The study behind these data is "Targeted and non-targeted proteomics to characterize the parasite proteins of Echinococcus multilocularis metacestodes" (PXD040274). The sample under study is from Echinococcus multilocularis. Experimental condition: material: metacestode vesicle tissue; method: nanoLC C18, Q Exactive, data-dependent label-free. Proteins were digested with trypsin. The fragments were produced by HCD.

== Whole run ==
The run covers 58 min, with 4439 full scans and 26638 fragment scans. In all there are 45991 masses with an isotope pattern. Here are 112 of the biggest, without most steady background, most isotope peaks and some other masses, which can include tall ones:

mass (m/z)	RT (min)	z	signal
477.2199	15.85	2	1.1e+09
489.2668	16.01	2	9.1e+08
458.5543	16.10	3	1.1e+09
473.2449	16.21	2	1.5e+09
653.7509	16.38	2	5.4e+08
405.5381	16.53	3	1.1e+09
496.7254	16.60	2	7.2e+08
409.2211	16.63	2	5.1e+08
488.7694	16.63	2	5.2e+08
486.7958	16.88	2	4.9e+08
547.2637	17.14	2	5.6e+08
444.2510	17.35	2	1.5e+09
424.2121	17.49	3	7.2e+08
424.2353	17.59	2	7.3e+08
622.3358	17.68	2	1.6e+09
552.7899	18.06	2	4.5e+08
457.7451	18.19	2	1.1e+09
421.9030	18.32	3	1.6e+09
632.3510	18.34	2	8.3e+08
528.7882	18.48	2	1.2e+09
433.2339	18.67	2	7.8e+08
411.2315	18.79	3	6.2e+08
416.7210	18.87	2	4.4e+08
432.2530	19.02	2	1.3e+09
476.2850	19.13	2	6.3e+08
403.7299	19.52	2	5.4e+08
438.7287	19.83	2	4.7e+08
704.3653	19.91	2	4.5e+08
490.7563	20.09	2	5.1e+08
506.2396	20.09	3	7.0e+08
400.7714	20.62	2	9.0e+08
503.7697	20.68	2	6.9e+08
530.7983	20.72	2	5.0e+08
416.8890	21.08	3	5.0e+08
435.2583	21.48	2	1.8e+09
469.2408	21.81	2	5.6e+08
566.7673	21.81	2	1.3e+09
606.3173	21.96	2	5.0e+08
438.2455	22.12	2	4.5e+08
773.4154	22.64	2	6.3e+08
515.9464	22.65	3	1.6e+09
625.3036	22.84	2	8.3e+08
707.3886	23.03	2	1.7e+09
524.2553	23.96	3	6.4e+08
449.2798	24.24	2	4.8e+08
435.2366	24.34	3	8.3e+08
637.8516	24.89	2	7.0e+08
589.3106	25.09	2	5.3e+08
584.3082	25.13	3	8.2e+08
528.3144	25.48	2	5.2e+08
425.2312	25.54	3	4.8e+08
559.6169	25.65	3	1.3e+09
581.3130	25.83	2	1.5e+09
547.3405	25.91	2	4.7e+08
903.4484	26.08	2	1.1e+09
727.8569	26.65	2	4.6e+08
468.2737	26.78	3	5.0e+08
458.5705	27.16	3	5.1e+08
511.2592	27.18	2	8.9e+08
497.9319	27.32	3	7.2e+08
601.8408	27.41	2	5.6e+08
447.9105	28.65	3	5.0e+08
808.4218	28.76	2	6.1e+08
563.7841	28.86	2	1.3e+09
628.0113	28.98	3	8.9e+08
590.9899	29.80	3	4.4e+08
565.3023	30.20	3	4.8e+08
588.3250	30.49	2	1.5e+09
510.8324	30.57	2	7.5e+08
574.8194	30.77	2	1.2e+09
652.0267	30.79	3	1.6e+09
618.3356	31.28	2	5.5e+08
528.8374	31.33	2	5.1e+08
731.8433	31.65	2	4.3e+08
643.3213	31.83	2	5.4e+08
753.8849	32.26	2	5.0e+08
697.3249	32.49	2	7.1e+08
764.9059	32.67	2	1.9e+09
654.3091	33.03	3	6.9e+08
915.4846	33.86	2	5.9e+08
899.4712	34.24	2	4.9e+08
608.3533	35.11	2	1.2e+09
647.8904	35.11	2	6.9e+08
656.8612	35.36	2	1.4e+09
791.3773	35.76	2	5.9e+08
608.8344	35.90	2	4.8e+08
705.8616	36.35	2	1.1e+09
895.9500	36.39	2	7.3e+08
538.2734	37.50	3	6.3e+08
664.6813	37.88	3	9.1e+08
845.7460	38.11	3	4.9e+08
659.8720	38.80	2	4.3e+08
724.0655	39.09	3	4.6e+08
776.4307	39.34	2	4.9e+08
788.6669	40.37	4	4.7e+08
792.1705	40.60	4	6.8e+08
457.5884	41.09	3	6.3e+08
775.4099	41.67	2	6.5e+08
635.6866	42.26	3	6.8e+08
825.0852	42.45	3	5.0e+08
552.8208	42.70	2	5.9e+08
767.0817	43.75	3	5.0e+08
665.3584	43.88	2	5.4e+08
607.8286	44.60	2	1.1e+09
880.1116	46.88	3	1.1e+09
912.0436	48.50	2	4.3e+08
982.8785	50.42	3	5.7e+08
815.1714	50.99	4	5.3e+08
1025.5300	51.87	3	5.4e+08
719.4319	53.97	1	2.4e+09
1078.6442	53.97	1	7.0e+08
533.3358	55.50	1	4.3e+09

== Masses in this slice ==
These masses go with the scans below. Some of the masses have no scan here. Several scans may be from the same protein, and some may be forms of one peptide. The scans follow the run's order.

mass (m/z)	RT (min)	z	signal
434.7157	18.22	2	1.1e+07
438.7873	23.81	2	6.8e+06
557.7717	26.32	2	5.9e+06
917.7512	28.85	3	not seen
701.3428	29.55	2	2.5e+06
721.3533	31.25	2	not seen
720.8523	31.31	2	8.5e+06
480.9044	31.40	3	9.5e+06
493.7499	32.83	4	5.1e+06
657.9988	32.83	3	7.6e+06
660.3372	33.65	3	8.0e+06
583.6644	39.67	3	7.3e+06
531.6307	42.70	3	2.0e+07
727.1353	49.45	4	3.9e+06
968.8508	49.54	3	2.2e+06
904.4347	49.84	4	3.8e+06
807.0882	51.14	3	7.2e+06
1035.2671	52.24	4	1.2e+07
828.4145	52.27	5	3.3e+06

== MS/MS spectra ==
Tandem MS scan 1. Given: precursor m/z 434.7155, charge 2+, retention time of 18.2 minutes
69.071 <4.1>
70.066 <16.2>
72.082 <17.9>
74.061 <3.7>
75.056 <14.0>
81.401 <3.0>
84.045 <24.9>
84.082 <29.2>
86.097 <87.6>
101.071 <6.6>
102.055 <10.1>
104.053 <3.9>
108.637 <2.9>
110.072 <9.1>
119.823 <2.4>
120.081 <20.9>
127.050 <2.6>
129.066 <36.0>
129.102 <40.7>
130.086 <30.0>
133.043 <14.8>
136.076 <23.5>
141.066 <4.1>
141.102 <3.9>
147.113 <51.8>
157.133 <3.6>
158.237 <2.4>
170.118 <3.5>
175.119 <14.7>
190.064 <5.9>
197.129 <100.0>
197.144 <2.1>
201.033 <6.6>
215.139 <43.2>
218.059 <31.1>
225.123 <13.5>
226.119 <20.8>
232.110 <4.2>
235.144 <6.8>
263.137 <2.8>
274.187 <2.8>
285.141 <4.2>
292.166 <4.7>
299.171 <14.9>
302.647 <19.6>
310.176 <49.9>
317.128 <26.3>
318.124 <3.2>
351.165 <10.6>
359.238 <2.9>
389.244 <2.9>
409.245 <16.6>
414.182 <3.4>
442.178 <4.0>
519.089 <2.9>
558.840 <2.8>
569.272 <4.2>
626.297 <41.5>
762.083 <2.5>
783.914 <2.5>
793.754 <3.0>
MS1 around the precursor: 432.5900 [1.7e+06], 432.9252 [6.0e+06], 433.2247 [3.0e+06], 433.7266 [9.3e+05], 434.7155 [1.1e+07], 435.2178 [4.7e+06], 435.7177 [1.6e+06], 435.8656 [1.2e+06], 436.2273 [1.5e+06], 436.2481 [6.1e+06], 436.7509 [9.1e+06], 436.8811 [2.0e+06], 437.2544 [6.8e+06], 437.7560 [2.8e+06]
Fragment assignments:
m/z 147.113: y1
m/z 310.176: y2
m/z 409.245: y3
m/z 569.272: y4
m/z 285.141: y4 2+
m/z 626.297: y5
m/z 129.102: y1-H2O
m/z 130.086: y1-NH3
m/z 292.166: y2-H2O
m/z 225.123: b2-H2O
m/z 442.178: b4-H2O
m/z 102.055: a1
m/z 215.139: a2
m/z 190.064: internal GC[Carbamidomethyl]-CO
m/z 218.059: internal GC[Carbamidomethyl]
m/z 235.144: internal VY-CO
m/z 263.137: internal VY
m/z 317.128: internal GC[Carbamidomethyl]V
m/z 72.082: imm V
m/z 84.045: imm E-H2O
m/z 84.082: imm K-NH3
m/z 86.097: imm L/I
m/z 133.043: imm C(cam)
m/z 136.076: imm Y
Peptide: EIGC[Carbamidomethyl]VYK
Assignment confidence: 0.90

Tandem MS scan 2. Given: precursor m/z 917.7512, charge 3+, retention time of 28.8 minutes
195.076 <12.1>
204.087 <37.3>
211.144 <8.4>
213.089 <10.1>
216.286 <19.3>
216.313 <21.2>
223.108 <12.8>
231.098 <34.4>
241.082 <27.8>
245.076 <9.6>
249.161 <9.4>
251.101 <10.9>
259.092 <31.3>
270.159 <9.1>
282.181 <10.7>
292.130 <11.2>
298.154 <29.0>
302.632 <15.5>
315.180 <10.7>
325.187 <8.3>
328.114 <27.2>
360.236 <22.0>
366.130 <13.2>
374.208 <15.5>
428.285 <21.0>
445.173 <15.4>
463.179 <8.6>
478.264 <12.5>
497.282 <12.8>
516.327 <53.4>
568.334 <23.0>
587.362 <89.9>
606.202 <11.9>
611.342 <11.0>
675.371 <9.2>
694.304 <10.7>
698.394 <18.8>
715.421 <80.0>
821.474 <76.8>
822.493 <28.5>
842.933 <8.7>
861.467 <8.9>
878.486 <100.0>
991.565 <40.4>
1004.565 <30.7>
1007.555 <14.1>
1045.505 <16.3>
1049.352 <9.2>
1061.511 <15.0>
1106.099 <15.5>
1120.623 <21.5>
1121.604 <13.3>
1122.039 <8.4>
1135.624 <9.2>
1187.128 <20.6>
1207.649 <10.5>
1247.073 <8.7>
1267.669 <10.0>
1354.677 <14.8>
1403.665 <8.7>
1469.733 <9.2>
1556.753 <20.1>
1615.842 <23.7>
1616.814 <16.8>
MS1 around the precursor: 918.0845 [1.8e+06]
Fragment assignments:
m/z 360.236: y3
m/z 516.327: y5
m/z 587.362: y6
m/z 715.421: y7
m/z 878.486: y8
m/z 991.565: y9
m/z 1120.623: y10
m/z 1267.669: y11
m/z 1469.733: y13
m/z 1556.753: y14
m/z 842.933: y15 2+
m/z 1122.039: y20 2+
m/z 1247.073: y22 2+
m/z 259.092: b2
m/z 698.394: y7-NH3
m/z 861.467: y8-NH3
m/z 241.082: b2-H2O
m/z 328.114: b3-H2O
m/z 606.202: b5-H2O
m/z 1049.352: b9-H2O
m/z 231.098: a2
m/z 223.108: internal SY-CO
m/z 245.076: internal DE
m/z 251.101: internal SY
m/z 292.130: internal YQ
m/z 366.130: internal SYD
Peptide: EESYDEDQAKSDSFELYQAGVGKR
Assignment confidence: 0.99

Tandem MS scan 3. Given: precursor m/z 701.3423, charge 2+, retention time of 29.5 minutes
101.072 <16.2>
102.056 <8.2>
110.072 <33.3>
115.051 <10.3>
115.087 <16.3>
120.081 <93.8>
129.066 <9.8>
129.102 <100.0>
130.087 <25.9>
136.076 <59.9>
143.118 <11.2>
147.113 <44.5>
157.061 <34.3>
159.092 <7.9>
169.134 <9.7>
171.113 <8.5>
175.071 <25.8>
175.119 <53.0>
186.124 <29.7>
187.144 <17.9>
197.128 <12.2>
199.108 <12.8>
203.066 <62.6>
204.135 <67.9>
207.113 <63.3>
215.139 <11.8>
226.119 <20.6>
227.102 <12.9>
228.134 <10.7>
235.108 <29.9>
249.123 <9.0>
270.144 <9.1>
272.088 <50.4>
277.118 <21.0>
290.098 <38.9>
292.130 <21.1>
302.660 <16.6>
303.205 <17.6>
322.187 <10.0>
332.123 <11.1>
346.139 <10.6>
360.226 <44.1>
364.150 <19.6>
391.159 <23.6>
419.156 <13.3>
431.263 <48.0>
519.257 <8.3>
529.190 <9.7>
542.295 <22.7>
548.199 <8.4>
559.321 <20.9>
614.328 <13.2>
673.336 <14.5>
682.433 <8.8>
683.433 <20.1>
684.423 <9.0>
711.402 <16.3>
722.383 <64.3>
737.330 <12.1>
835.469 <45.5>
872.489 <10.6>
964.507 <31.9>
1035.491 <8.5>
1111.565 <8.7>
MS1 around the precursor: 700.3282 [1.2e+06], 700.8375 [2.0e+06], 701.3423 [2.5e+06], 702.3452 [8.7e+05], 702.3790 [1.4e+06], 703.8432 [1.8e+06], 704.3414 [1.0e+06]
Fragment assignments:
m/z 147.113: y1
m/z 204.135: y2
m/z 303.205: y3
m/z 360.226: y4
m/z 431.263: y5
m/z 559.321: y6
m/z 722.383: y7
m/z 835.469: y8
m/z 964.507: y9
m/z 203.066: b2
m/z 290.098: b3
m/z 129.102: y1-H2O
m/z 130.087: y1-NH3
m/z 186.124: y2-H2O
m/z 542.295: y6-NH3
m/z 272.088: b3-H2O
m/z 419.156: b4-H2O
m/z 548.199: b5-H2O
m/z 175.071: a2
m/z 129.066: internal AG
m/z 207.113: internal SF-CO
m/z 228.134: internal AGV
m/z 235.108: internal SF
m/z 249.123: internal FE-CO
m/z 277.118: internal FE
m/z 292.130: internal YQ
m/z 346.139: internal SFE-H2O
m/z 364.150: internal SFE
m/z 101.072: imm Q
m/z 102.056: imm E
m/z 120.081: imm F
m/z 136.076: imm Y
Peptide: SDSFELYQAGVGK via the M+1 peak
Assignment confidence: 0.99

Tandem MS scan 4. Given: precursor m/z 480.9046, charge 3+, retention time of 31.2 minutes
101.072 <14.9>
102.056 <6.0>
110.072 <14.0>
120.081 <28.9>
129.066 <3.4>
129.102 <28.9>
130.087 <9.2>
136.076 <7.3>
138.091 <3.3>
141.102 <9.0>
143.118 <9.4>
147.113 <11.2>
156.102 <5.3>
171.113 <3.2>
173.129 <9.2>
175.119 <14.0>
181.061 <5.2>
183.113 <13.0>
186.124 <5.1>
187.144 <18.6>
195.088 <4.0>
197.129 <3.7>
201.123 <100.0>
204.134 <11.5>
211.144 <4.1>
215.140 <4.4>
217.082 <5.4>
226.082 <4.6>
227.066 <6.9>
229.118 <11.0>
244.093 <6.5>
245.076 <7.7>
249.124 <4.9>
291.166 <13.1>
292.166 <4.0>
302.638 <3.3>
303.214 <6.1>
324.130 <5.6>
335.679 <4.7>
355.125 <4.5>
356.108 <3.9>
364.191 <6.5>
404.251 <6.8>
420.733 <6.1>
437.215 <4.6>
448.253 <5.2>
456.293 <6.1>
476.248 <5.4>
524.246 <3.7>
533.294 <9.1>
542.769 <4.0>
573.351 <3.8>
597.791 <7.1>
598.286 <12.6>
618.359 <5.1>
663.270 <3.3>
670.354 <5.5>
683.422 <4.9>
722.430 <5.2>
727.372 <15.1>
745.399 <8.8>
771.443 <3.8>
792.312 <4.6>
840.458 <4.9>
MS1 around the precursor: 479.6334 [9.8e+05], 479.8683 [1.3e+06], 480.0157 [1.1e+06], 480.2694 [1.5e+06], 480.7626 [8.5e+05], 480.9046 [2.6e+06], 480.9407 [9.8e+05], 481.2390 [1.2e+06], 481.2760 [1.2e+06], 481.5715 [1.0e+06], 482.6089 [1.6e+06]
Fragment assignments:
m/z 147.113: y1
m/z 204.134: y2
m/z 291.166: y3
m/z 404.251: y4
m/z 533.294: y5
m/z 670.354: y6
m/z 335.679: y6 2+
m/z 727.372: y7
m/z 364.191: y7 2+
m/z 840.458: y8
m/z 420.733: y8 2+
m/z 542.769: y10 2+
m/z 229.118: b2
m/z 129.102: y1-H2O
m/z 130.087: y1-NH3
m/z 186.124: y2-H2O
m/z 476.248: y9-H2O 2+
m/z 597.791: y11-H2O 2+
m/z 598.286: y11-NH3 2+
m/z 201.123: a2
m/z 143.118: internal LG-CO
m/z 171.113: internal LG
m/z 195.088: internal GH
m/z 217.082: internal DE-CO
m/z 227.066: internal DE-H2O
m/z 244.093: internal QD
m/z 245.076: internal DE
m/z 324.130: internal GHE
m/z 437.215: internal ELGH
m/z 101.072: imm Q
m/z 102.056: imm E
m/z 110.072: imm H
Peptide: DLQDELGHELSGK
Assignment confidence: 0.99

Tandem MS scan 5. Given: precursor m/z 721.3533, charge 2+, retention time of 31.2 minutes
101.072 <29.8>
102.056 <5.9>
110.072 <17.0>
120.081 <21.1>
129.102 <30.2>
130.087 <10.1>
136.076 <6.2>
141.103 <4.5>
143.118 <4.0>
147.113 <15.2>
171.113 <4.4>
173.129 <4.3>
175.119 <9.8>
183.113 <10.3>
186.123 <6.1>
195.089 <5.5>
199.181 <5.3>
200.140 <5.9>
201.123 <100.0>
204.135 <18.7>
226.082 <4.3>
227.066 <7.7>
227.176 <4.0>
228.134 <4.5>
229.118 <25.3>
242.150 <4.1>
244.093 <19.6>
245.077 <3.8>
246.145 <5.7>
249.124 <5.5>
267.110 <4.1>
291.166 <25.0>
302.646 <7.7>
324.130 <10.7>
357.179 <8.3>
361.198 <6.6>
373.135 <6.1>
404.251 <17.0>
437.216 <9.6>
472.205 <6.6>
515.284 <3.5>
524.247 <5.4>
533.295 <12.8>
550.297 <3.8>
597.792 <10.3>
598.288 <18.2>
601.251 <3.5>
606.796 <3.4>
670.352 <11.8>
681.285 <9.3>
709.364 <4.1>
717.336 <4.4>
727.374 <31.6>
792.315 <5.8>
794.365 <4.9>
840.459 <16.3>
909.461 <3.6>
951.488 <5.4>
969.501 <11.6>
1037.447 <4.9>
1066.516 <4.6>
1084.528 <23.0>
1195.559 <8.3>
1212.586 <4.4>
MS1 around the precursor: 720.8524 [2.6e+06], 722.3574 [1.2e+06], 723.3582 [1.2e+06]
Fragment assignments:
m/z 147.113: y1
m/z 204.135: y2
m/z 291.166: y3
m/z 404.251: y4
m/z 533.295: y5
m/z 670.352: y6
m/z 727.374: y7
m/z 840.459: y8
m/z 969.501: y9
m/z 1084.528: y10
m/z 1212.586: y11
m/z 606.796: y11 2+
m/z 229.118: b2
m/z 357.179: b3
m/z 472.205: b4
m/z 601.251: b5
m/z 1037.447: b9
m/z 129.102: y1-H2O
m/z 130.087: y1-NH3
m/z 186.123: y2-H2O
m/z 515.284: y5-H2O
m/z 709.364: y7-H2O
m/z 951.488: y9-H2O
m/z 1066.516: y10-H2O
m/z 1195.559: y11-NH3
m/z 597.792: y11-H2O 2+
m/z 598.288: y11-NH3 2+
m/z 201.123: a2
m/z 143.118: internal LG-CO
m/z 171.113: internal LG
m/z 195.089: internal GH
m/z 227.066: internal DE-H2O
m/z 242.150: internal LQ
m/z 244.093: internal QD
m/z 245.077: internal DE
m/z 267.110: internal HE
m/z 324.130: internal GHE
m/z 373.135: internal QDE
m/z 437.216: internal ELGH
m/z 101.072: imm Q
m/z 102.056: imm E
m/z 110.072: imm H
Peptide: DLQDELGHELSGK via the M+1 peak
Assignment confidence: 0.99

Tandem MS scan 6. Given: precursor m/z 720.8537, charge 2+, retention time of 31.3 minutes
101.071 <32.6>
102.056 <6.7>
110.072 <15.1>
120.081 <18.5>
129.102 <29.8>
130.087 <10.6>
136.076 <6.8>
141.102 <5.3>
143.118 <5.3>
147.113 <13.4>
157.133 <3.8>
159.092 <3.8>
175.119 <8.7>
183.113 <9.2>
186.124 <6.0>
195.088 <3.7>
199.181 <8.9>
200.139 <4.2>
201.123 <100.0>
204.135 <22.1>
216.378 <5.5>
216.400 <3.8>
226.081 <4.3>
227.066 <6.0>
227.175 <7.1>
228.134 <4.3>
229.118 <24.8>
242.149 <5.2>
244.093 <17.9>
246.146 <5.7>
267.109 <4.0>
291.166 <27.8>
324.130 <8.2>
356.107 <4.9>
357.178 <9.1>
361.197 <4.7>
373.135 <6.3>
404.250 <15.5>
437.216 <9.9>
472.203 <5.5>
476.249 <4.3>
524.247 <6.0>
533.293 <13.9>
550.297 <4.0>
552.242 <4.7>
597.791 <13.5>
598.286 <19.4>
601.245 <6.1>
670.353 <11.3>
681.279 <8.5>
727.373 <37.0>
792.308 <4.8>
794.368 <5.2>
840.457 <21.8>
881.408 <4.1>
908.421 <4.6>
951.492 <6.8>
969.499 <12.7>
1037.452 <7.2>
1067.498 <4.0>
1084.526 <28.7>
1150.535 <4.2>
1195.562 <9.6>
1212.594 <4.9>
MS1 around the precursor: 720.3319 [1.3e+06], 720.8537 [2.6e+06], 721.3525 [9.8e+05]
Same neutral mass as scan 4, at another charge and at about the same time. Recurring here: that scan's y1, y2, y3, y4, y5, y6, y7 and y8.
Fragment assignments:
m/z 147.113: y1
m/z 204.135: y2
m/z 291.166: y3
m/z 404.250: y4
m/z 533.293: y5
m/z 670.353: y6
m/z 727.373: y7
m/z 840.457: y8
m/z 969.499: y9
m/z 1084.526: y10
m/z 1212.594: y11
m/z 229.118: b2
m/z 357.178: b3
m/z 472.203: b4
m/z 601.245: b5
m/z 1037.452: b9
m/z 1150.535: b10
m/z 129.102: y1-H2O
m/z 130.087: y1-NH3
m/z 186.124: y2-H2O
m/z 951.492: y9-H2O
m/z 476.249: y9-H2O 2+
m/z 1067.498: y10-NH3
m/z 1195.562: y11-NH3
m/z 597.791: y11-H2O 2+
m/z 598.286: y11-NH3 2+
m/z 201.123: a2
m/z 195.088: internal GH
m/z 242.149: internal LQ
m/z 244.093: internal QD
m/z 267.109: internal HE
m/z 324.130: internal GHE
m/z 373.135: internal QDE
m/z 437.216: internal ELGH
m/z 101.071: imm Q
m/z 102.056: imm E
m/z 110.072: imm H
Peptide: DLQDELGHELSGK
Assignment confidence: 0.99

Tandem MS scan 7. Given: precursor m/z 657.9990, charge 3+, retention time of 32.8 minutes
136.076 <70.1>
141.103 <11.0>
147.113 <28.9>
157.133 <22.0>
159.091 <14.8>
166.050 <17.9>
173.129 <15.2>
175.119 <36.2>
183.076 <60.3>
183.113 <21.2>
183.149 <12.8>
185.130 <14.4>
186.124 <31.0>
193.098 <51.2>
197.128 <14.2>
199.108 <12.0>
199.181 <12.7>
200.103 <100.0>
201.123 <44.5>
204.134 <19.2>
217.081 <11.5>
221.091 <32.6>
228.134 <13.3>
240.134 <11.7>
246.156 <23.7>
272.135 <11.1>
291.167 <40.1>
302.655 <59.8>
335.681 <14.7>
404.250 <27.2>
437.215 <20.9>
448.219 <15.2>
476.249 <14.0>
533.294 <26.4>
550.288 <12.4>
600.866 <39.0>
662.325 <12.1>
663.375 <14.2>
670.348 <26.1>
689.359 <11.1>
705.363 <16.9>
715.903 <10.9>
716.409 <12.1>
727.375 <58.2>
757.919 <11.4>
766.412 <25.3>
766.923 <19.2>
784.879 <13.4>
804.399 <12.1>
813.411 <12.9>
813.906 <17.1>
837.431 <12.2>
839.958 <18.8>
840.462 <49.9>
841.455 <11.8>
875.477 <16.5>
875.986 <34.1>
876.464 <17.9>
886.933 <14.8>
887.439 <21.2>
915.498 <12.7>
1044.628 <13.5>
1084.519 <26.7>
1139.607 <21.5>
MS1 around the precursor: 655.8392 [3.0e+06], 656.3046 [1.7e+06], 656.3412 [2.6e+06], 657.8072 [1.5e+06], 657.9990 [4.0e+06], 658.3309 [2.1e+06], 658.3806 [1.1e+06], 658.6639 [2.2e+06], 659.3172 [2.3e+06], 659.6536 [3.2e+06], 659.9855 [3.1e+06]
Against scan 6, the neutral mass is about 531.28 Da heavier. Recurring here: scan 6's y2, y3, y4, y5, y6, y7, y8 and y10.
Fragment assignments:
m/z 147.113: y1
m/z 204.134: y2
m/z 291.167: y3
m/z 404.250: y4
m/z 533.294: y5
m/z 670.348: y6
m/z 335.681: y6 2+
m/z 727.375: y7
m/z 840.462: y8
m/z 1084.519: y10
m/z 813.411: y15 2+
m/z 200.103: b2
m/z 784.879: b14 2+
m/z 186.124: y2-H2O
m/z 476.249: y9-H2O 2+
m/z 804.399: y15-H2O 2+
m/z 183.076: b2-NH3
m/z 437.215: internal ELGH
m/z 448.219: internal FGKD
m/z 813.906: y15 2+ M+1
Peptide: AQFGKDLQDELGHELSGK
Assignment confidence: 0.99

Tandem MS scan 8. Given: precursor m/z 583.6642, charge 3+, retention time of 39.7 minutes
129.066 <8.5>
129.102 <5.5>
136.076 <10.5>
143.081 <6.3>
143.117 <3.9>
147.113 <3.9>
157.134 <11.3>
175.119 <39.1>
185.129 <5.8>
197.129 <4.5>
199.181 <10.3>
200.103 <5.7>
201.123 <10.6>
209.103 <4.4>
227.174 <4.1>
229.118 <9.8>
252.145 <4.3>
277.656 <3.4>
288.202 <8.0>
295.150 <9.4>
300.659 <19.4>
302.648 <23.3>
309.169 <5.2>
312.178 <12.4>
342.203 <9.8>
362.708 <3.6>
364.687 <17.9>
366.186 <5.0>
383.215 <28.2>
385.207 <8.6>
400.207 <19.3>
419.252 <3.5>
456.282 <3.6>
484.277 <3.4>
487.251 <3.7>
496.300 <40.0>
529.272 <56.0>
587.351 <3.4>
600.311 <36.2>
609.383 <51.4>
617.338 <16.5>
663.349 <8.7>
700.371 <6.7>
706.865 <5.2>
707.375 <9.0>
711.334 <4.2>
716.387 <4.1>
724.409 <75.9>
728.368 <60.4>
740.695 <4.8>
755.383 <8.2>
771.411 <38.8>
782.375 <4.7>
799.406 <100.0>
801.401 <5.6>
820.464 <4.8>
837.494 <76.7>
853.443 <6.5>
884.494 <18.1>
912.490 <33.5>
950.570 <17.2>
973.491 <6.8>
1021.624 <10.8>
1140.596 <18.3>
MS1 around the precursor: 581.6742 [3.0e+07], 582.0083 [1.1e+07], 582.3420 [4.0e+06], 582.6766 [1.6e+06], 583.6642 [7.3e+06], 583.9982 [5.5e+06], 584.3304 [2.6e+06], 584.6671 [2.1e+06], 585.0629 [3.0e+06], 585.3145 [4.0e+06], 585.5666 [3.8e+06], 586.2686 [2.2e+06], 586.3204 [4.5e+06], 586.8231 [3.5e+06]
Fragment assignments:
m/z 175.119: y1
m/z 312.178: y2
m/z 383.215: y3
m/z 496.300: y4
m/z 609.383: y5
m/z 724.409: y6
m/z 362.708: y6 2+
m/z 837.494: y7
m/z 419.252: y7 2+
m/z 950.570: y8
m/z 1021.624: y9
m/z 529.272: b5
m/z 600.311: b6
m/z 300.659: b6 2+
m/z 728.368: b7
m/z 364.687: b7 2+
m/z 799.406: b8
m/z 400.207: b8 2+
m/z 912.490: b9
m/z 1140.596: b11
m/z 295.150: y2-NH3
m/z 366.186: y3-NH3
m/z 820.464: y7-NH3
m/z 782.375: b8-NH3
m/z 700.371: a7
m/z 771.411: a8
m/z 884.494: a9
m/z 157.134: internal AI-CO
m/z 185.129: internal AI
m/z 199.181: internal II-CO
m/z 200.103: internal AQ
m/z 201.123: internal ID-CO
m/z 209.103: internal AH
m/z 227.174: internal II
m/z 229.118: internal ID
m/z 342.203: internal IID
Peptide: RIGSDAQAIIDILAHR
Assignment confidence: 0.99

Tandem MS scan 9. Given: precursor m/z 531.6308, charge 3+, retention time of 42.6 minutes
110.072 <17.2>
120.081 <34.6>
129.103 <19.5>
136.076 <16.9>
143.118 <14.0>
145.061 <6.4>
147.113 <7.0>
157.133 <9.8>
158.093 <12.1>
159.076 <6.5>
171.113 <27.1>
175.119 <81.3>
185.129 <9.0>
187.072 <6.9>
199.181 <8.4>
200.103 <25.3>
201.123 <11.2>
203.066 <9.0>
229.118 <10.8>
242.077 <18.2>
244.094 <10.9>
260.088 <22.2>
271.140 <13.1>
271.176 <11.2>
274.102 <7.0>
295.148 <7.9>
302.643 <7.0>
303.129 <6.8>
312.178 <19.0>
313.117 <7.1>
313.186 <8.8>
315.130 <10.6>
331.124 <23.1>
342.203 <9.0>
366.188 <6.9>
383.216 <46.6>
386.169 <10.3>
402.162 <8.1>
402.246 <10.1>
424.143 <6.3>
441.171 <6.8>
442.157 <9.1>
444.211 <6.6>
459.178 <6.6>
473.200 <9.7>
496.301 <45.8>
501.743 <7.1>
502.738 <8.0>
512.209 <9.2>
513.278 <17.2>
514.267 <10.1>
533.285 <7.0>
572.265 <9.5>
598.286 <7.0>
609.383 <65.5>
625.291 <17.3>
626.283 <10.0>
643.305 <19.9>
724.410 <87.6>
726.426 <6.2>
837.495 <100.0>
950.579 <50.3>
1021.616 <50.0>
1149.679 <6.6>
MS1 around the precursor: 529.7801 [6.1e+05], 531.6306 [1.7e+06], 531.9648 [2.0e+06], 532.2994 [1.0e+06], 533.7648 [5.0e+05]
Against scan 8, this peptide measures about 156.10 Da lighter. The peaks in common include that scan's y2, y3, y4, y5, y6, y7, y8 and y9. Moved by the same mass: that scan's b6 to 444.211 (b5 here), b7 to 572.265 (b6 here), b8 to 643.305 (b7 here).
Fragment assignments:
m/z 175.119: y1
m/z 312.178: y2
m/z 383.216: y3
m/z 496.301: y4
m/z 609.383: y5
m/z 724.410: y6
m/z 837.495: y7
m/z 950.579: y8
m/z 1021.616: y9
m/z 1149.679: y10
m/z 171.113: b2
m/z 444.211: b5
m/z 572.265: b6
m/z 643.305: b7
m/z 158.093: y1-NH3
m/z 295.148: y2-NH3
m/z 366.188: y3-NH3
m/z 625.291: b7-H2O
m/z 626.283: b7-NH3
m/z 143.118: a2
m/z 145.061: internal GS
m/z 157.133: internal AI-CO
m/z 159.076: internal DA-CO
m/z 185.129: internal AI
m/z 187.072: internal DA
m/z 200.103: internal AQ
m/z 201.123: internal ID-CO
m/z 203.066: internal SD
m/z 229.118: internal ID
m/z 242.077: internal GSD-H2O
m/z 260.088: internal GSD
m/z 271.140: internal AQA
m/z 274.102: internal SDA
m/z 313.186: internal QAI
m/z 315.130: internal DAQ
m/z 331.124: internal GSDA
m/z 342.203: internal IID
m/z 386.169: internal DAQA
m/z 402.162: internal SDAQ
m/z 110.072: imm H
Peptide: IGSDAQAIIDILAHR
Assignment confidence: 0.99

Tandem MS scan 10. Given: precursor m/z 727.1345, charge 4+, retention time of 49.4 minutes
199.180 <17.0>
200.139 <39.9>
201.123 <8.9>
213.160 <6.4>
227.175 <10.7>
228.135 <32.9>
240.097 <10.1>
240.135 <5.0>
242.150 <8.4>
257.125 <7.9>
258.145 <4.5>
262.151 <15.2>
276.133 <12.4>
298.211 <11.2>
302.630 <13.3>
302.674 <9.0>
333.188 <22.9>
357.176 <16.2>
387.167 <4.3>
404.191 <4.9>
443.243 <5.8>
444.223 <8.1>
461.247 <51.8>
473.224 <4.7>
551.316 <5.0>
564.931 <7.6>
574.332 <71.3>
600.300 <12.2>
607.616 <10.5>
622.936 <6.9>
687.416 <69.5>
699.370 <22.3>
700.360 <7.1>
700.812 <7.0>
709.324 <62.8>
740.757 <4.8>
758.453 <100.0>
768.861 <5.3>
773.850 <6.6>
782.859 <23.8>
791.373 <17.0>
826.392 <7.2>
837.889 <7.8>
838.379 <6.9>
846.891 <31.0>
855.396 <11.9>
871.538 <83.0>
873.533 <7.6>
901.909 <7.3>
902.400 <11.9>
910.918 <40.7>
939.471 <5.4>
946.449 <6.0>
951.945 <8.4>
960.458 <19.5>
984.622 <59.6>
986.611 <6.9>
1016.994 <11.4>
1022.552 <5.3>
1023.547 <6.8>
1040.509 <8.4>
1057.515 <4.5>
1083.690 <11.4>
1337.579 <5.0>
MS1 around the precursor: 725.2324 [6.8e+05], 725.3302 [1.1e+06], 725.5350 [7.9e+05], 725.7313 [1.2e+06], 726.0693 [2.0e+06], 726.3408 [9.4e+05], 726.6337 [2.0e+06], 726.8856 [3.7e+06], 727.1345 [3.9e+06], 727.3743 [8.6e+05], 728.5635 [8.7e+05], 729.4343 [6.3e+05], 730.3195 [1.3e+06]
Fragment assignments:
m/z 262.151: y2
m/z 333.188: y3
m/z 461.247: y4
m/z 574.332: y5
m/z 687.416: y6
m/z 758.453: y7
m/z 871.538: y8
m/z 984.622: y9
m/z 1083.690: y10
m/z 228.135: b2
m/z 357.176: b3
m/z 600.300: b5
m/z 699.370: b6
m/z 1057.515: b9
m/z 709.324: b13 2+
m/z 473.224: b13 3+
m/z 782.859: b14 2+
m/z 846.891: b15 2+
m/z 564.931: b15 3+
m/z 910.918: b16 2+
m/z 607.616: b16 3+
m/z 960.458: b17 2+
m/z 1016.994: b18 2+
m/z 444.223: y4-NH3
m/z 700.812: b13-NH3 2+
m/z 773.850: b14-H2O 2+
m/z 837.889: b15-H2O 2+
m/z 838.379: b15-NH3 2+
m/z 901.909: b16-H2O 2+
m/z 902.400: b16-NH3 2+
m/z 951.945: b17-NH3 2+
m/z 200.139: a2
m/z 199.180: internal LI-CO
m/z 213.160: internal VL
m/z 227.175: internal LI
m/z 240.135: internal EK-H2O
m/z 242.150: internal LQ
m/z 257.125: internal QQ
m/z 258.145: internal EK
m/z 276.133: internal FQ
m/z 298.211: internal LIA
m/z 404.191: internal FQQ
Peptide: NLEKDVKDDTSGDFQQVLIALLQASR via the M+2 peak
Assignment confidence: 0.99

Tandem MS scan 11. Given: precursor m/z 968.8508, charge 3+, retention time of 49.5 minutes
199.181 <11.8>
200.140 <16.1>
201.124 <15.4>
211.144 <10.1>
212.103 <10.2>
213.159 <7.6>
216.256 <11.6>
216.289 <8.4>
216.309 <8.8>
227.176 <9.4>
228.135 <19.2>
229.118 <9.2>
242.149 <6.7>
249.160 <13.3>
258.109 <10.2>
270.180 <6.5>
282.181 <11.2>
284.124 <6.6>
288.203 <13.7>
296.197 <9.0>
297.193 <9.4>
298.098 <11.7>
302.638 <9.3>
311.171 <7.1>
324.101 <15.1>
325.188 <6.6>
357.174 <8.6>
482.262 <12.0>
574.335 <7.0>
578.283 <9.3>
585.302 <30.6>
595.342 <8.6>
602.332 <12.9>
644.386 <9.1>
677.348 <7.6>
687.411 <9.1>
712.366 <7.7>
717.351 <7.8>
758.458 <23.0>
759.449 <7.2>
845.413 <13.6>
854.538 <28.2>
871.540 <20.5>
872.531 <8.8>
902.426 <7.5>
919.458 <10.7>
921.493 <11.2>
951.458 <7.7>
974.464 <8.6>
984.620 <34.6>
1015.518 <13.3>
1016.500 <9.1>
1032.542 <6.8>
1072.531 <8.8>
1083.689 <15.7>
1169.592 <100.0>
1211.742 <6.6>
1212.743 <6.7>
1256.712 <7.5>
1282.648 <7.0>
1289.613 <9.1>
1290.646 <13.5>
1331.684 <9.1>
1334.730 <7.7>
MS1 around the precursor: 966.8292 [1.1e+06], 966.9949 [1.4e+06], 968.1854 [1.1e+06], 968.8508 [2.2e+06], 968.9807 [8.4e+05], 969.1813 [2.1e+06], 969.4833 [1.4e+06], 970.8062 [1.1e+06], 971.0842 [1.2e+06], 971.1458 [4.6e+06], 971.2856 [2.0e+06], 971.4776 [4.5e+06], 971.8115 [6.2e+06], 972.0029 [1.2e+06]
Fragment assignments:
m/z 574.335: y5
m/z 687.411: y6
m/z 758.458: y7
m/z 871.540: y8
m/z 984.620: y9
m/z 1083.689: y10
m/z 1211.742: y11
m/z 228.135: b2
m/z 357.174: b3
m/z 951.458: b17-H2O 2+
m/z 200.140: a2
m/z 1212.743: y11 M+1
Peptide: NLEKDVKDDTSGDFQQVLIALLQASR via the M+1 peak
Assignment confidence: 0.85

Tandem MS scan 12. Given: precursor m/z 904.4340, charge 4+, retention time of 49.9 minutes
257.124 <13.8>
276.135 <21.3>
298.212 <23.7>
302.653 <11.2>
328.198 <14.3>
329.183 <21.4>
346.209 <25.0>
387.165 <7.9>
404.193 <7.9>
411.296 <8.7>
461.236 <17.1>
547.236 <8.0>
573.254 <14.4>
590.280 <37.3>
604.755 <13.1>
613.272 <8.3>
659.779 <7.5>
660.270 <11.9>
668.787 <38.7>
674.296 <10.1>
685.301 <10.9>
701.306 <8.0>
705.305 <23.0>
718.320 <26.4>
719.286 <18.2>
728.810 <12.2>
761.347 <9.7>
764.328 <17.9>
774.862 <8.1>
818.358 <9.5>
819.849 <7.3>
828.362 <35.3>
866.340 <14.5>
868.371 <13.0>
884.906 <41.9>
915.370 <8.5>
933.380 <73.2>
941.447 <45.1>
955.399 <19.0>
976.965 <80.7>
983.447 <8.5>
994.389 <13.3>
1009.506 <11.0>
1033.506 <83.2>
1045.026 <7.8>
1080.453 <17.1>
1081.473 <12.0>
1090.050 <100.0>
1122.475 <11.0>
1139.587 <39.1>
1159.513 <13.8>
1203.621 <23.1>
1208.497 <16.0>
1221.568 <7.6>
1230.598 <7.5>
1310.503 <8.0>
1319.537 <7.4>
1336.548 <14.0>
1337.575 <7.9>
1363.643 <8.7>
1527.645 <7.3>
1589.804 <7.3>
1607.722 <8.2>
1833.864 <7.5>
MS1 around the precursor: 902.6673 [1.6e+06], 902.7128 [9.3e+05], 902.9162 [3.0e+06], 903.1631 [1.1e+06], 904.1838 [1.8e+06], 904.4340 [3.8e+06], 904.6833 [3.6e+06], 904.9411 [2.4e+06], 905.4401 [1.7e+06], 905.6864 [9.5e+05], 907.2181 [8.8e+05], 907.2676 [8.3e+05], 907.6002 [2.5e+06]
Fragment assignments:
m/z 346.209: y3
m/z 461.236: y4
m/z 590.280: y5
m/z 705.305: y6
m/z 868.371: y7
m/z 955.399: y8
m/z 685.301: y11 2+
m/z 728.810: y12 2+
m/z 1527.645: y13
m/z 764.328: y13 2+
m/z 828.362: y14 2+
m/z 884.906: y15 2+
m/z 941.447: y16 2+
m/z 976.965: y17 2+
m/z 1033.506: y18 2+
m/z 1090.050: y19 2+
m/z 1139.587: y20 2+
m/z 1203.621: y21 2+
m/z 573.254: b5
m/z 674.296: b6
m/z 818.358: b8
m/z 933.380: b9
m/z 1080.453: b10
m/z 1208.497: b11
m/z 604.755: b11 2+
m/z 1336.548: b12
m/z 668.787: b12 2+
m/z 718.320: b13 2+
m/z 774.862: b14 2+
m/z 328.198: y3-H2O
m/z 329.183: y3-NH3
m/z 819.849: y14-NH3 2+
m/z 915.370: b9-H2O
m/z 1319.537: b12-NH3
m/z 659.779: b12-H2O 2+
m/z 660.270: b12-NH3 2+
m/z 257.124: internal QQ
m/z 276.135: internal FQ
m/z 298.212: internal LIA
m/z 404.193: internal FQQ
m/z 411.296: internal LIAL
Peptide: DVKDDTSGDFQQVLIALLQASREESYDEDQAK via the M+1 peak
Assignment confidence: 0.99

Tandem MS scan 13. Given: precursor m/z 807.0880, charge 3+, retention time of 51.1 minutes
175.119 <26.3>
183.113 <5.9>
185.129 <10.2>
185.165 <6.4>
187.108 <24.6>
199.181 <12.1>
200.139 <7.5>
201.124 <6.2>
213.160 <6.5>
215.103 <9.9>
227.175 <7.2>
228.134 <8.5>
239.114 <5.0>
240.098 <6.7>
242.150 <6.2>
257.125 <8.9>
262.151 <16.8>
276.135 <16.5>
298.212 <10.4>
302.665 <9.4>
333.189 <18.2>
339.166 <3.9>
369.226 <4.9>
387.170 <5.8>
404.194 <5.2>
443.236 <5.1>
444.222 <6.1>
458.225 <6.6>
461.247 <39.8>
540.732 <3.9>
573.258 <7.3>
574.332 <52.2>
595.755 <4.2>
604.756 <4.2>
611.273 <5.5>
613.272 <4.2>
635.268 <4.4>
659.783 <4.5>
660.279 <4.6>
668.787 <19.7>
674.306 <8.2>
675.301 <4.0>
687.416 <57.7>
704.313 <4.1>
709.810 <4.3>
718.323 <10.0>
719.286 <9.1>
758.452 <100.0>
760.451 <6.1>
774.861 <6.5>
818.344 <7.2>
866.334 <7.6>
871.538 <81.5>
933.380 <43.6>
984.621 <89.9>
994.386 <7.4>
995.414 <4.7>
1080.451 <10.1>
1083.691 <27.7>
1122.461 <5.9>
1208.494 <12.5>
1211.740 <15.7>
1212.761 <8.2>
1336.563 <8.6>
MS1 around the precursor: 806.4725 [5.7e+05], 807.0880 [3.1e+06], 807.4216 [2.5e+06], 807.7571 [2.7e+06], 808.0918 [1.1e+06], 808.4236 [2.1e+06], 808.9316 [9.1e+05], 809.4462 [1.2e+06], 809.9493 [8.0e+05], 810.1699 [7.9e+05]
Fragment assignments:
m/z 175.119: y1
m/z 262.151: y2
m/z 333.189: y3
m/z 461.247: y4
m/z 574.332: y5
m/z 687.416: y6
m/z 758.452: y7
m/z 871.538: y8
m/z 984.621: y9
m/z 1083.691: y10
m/z 1211.740: y11
m/z 215.103: b2
m/z 458.225: b4
m/z 573.258: b5
m/z 674.306: b6
m/z 933.380: b9
m/z 1080.451: b10
m/z 540.732: b10 2+
m/z 604.756: b11 2+
m/z 1336.563: b12
m/z 668.787: b12 2+
m/z 718.323: b13 2+
m/z 774.861: b14 2+
m/z 443.236: y4-H2O
m/z 444.222: y4-NH3
m/z 595.755: b11-H2O 2+
m/z 659.783: b12-H2O 2+
m/z 660.279: b12-NH3 2+
m/z 709.810: b13-NH3 2+
m/z 187.108: a2
m/z 185.129: internal IA
m/z 185.165: internal VL-CO
m/z 199.181: internal LI-CO
m/z 200.139: internal QV-CO
m/z 213.160: internal VL
m/z 227.175: internal LI
m/z 228.134: internal QV
m/z 242.150: internal LQ
m/z 257.125: internal QQ
m/z 276.135: internal FQ
m/z 298.212: internal LIA
m/z 404.194: internal FQQ
Peptide: DVKDDTSGDFQQVLIALLQASR
Assignment confidence: 0.99

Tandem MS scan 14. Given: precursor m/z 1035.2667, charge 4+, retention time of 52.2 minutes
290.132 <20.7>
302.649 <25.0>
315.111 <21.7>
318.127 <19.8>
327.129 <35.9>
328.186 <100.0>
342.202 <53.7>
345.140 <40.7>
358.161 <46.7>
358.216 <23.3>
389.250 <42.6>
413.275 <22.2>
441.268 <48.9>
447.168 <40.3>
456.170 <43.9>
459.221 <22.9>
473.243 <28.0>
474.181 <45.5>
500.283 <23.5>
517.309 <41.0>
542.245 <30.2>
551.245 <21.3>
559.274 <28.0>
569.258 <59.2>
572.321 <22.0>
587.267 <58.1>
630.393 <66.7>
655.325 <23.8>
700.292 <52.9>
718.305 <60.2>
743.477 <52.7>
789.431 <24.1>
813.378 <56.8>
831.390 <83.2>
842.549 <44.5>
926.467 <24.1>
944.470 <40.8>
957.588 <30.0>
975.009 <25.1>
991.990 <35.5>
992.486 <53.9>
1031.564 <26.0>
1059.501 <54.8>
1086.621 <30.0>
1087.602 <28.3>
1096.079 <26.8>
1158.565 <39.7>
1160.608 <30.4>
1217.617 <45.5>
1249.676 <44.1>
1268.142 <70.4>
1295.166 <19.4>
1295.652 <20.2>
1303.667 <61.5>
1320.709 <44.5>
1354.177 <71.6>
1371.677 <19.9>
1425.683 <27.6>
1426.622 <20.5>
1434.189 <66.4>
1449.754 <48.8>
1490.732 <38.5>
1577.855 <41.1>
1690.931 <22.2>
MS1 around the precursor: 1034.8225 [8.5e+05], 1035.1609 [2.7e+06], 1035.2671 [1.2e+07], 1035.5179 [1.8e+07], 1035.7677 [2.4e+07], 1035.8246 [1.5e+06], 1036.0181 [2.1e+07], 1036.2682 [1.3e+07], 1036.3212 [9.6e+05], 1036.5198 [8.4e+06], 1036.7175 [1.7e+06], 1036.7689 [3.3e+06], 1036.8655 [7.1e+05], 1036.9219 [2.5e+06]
Fragment assignments:
m/z 389.250: y3
m/z 517.309: y4
m/z 630.393: y5
m/z 743.477: y6
m/z 842.549: y7
m/z 1086.621: y9
m/z 1249.676: y10
m/z 1320.709: y11
m/z 1449.754: y12
m/z 1577.855: y13
m/z 789.431: y13 2+
m/z 1690.931: y14
m/z 975.009: y16 2+
m/z 1031.564: y17 2+
m/z 1096.079: y18 2+
m/z 1160.608: y19 2+
m/z 1217.617: y20 2+
m/z 1268.142: y21 2+
m/z 1303.667: y22 2+
m/z 1354.177: y23 2+
m/z 1434.189: y24 2+
m/z 1490.732: y25 2+
m/z 345.140: b4
m/z 474.181: b5
m/z 587.267: b6
m/z 718.305: b7
m/z 831.390: b8
m/z 944.470: b9
m/z 1059.501: b10
m/z 1158.565: b11
m/z 500.283: y4-NH3
m/z 1295.166: y22-NH3 2+
m/z 1425.683: y24-NH3 2+
m/z 327.129: b4-H2O
m/z 456.170: b5-H2O
m/z 569.258: b6-H2O
m/z 700.292: b7-H2O
m/z 813.378: b8-H2O
m/z 926.467: b9-H2O
m/z 559.274: a6
m/z 328.186: internal IDV
m/z 342.202: internal LID
m/z 358.161: internal DEL
m/z 358.216: internal LML
m/z 441.268: internal LIDV
m/z 473.243: internal MLID
Peptide: AGTDELMLIDVLC[Carbamidomethyl]TATNEEIEEIKEAYEDVLLQNKK
Assignment confidence: 0.99

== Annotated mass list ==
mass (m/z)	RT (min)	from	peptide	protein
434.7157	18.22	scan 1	EIGC[Carbamidomethyl]VYK	Annexin (A0A087W1L5)
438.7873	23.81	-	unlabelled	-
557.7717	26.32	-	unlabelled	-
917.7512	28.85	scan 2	EESYDEDQAKSDSFELYQAGVGKR	Annexin (A0A087W1L5)
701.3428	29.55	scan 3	SDSFELYQAGVGK via the M+1 peak	Annexin (A0A087W1L5)
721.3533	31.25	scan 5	DLQDELGHELSGK via the M+1 peak	Annexin (A0A087W1L5)
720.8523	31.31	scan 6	DLQDELGHELSGK	Annexin (A0A087W1L5)
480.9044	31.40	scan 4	DLQDELGHELSGK	Annexin (A0A087W1L5)
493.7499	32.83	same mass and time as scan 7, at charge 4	AQFGKDLQDELGHELSGK	Annexin (A0A087W1L5)
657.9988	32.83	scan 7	AQFGKDLQDELGHELSGK	Annexin (A0A087W1L5)
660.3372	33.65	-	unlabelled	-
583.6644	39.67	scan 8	RIGSDAQAIIDILAHR	Annexin (A0A087W1L5)
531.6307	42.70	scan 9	IGSDAQAIIDILAHR	Annexin (A0A087W1L5)
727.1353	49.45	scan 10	NLEKDVKDDTSGDFQQVLIALLQASR via the M+2 peak	Annexin (A0A087W1L5)
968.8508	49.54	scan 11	NLEKDVKDDTSGDFQQVLIALLQASR via the M+1 peak	Annexin (A0A087W1L5)
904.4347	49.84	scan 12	DVKDDTSGDFQQVLIALLQASREESYDEDQAK via the M+1 peak	Annexin (A0A087W1L5)
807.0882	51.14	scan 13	DVKDDTSGDFQQVLIALLQASR	Annexin (A0A087W1L5)
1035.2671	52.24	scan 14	AGTDELMLIDVLC[Carbamidomethyl]TATNEEIEEIKEAYEDVLLQNKK	Annexin (A0A087W1L5)
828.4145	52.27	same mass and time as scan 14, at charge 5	AGTDELMLIDVLC[Carbamidomethyl]TATNEEIEEIKEAYEDVLLQNKK	Annexin (A0A087W1L5)

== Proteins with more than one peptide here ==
- Scans 1, 2, 3, 4, 5, 6, 7, 8, 9, 10, 11, 12, 13 and 14: 11 peptides of Annexin (EmuJ_000243700, A0A087W1L5). These scans cover residues 3-18, 25-49, 76-111 and 117-166 of its 300 residues.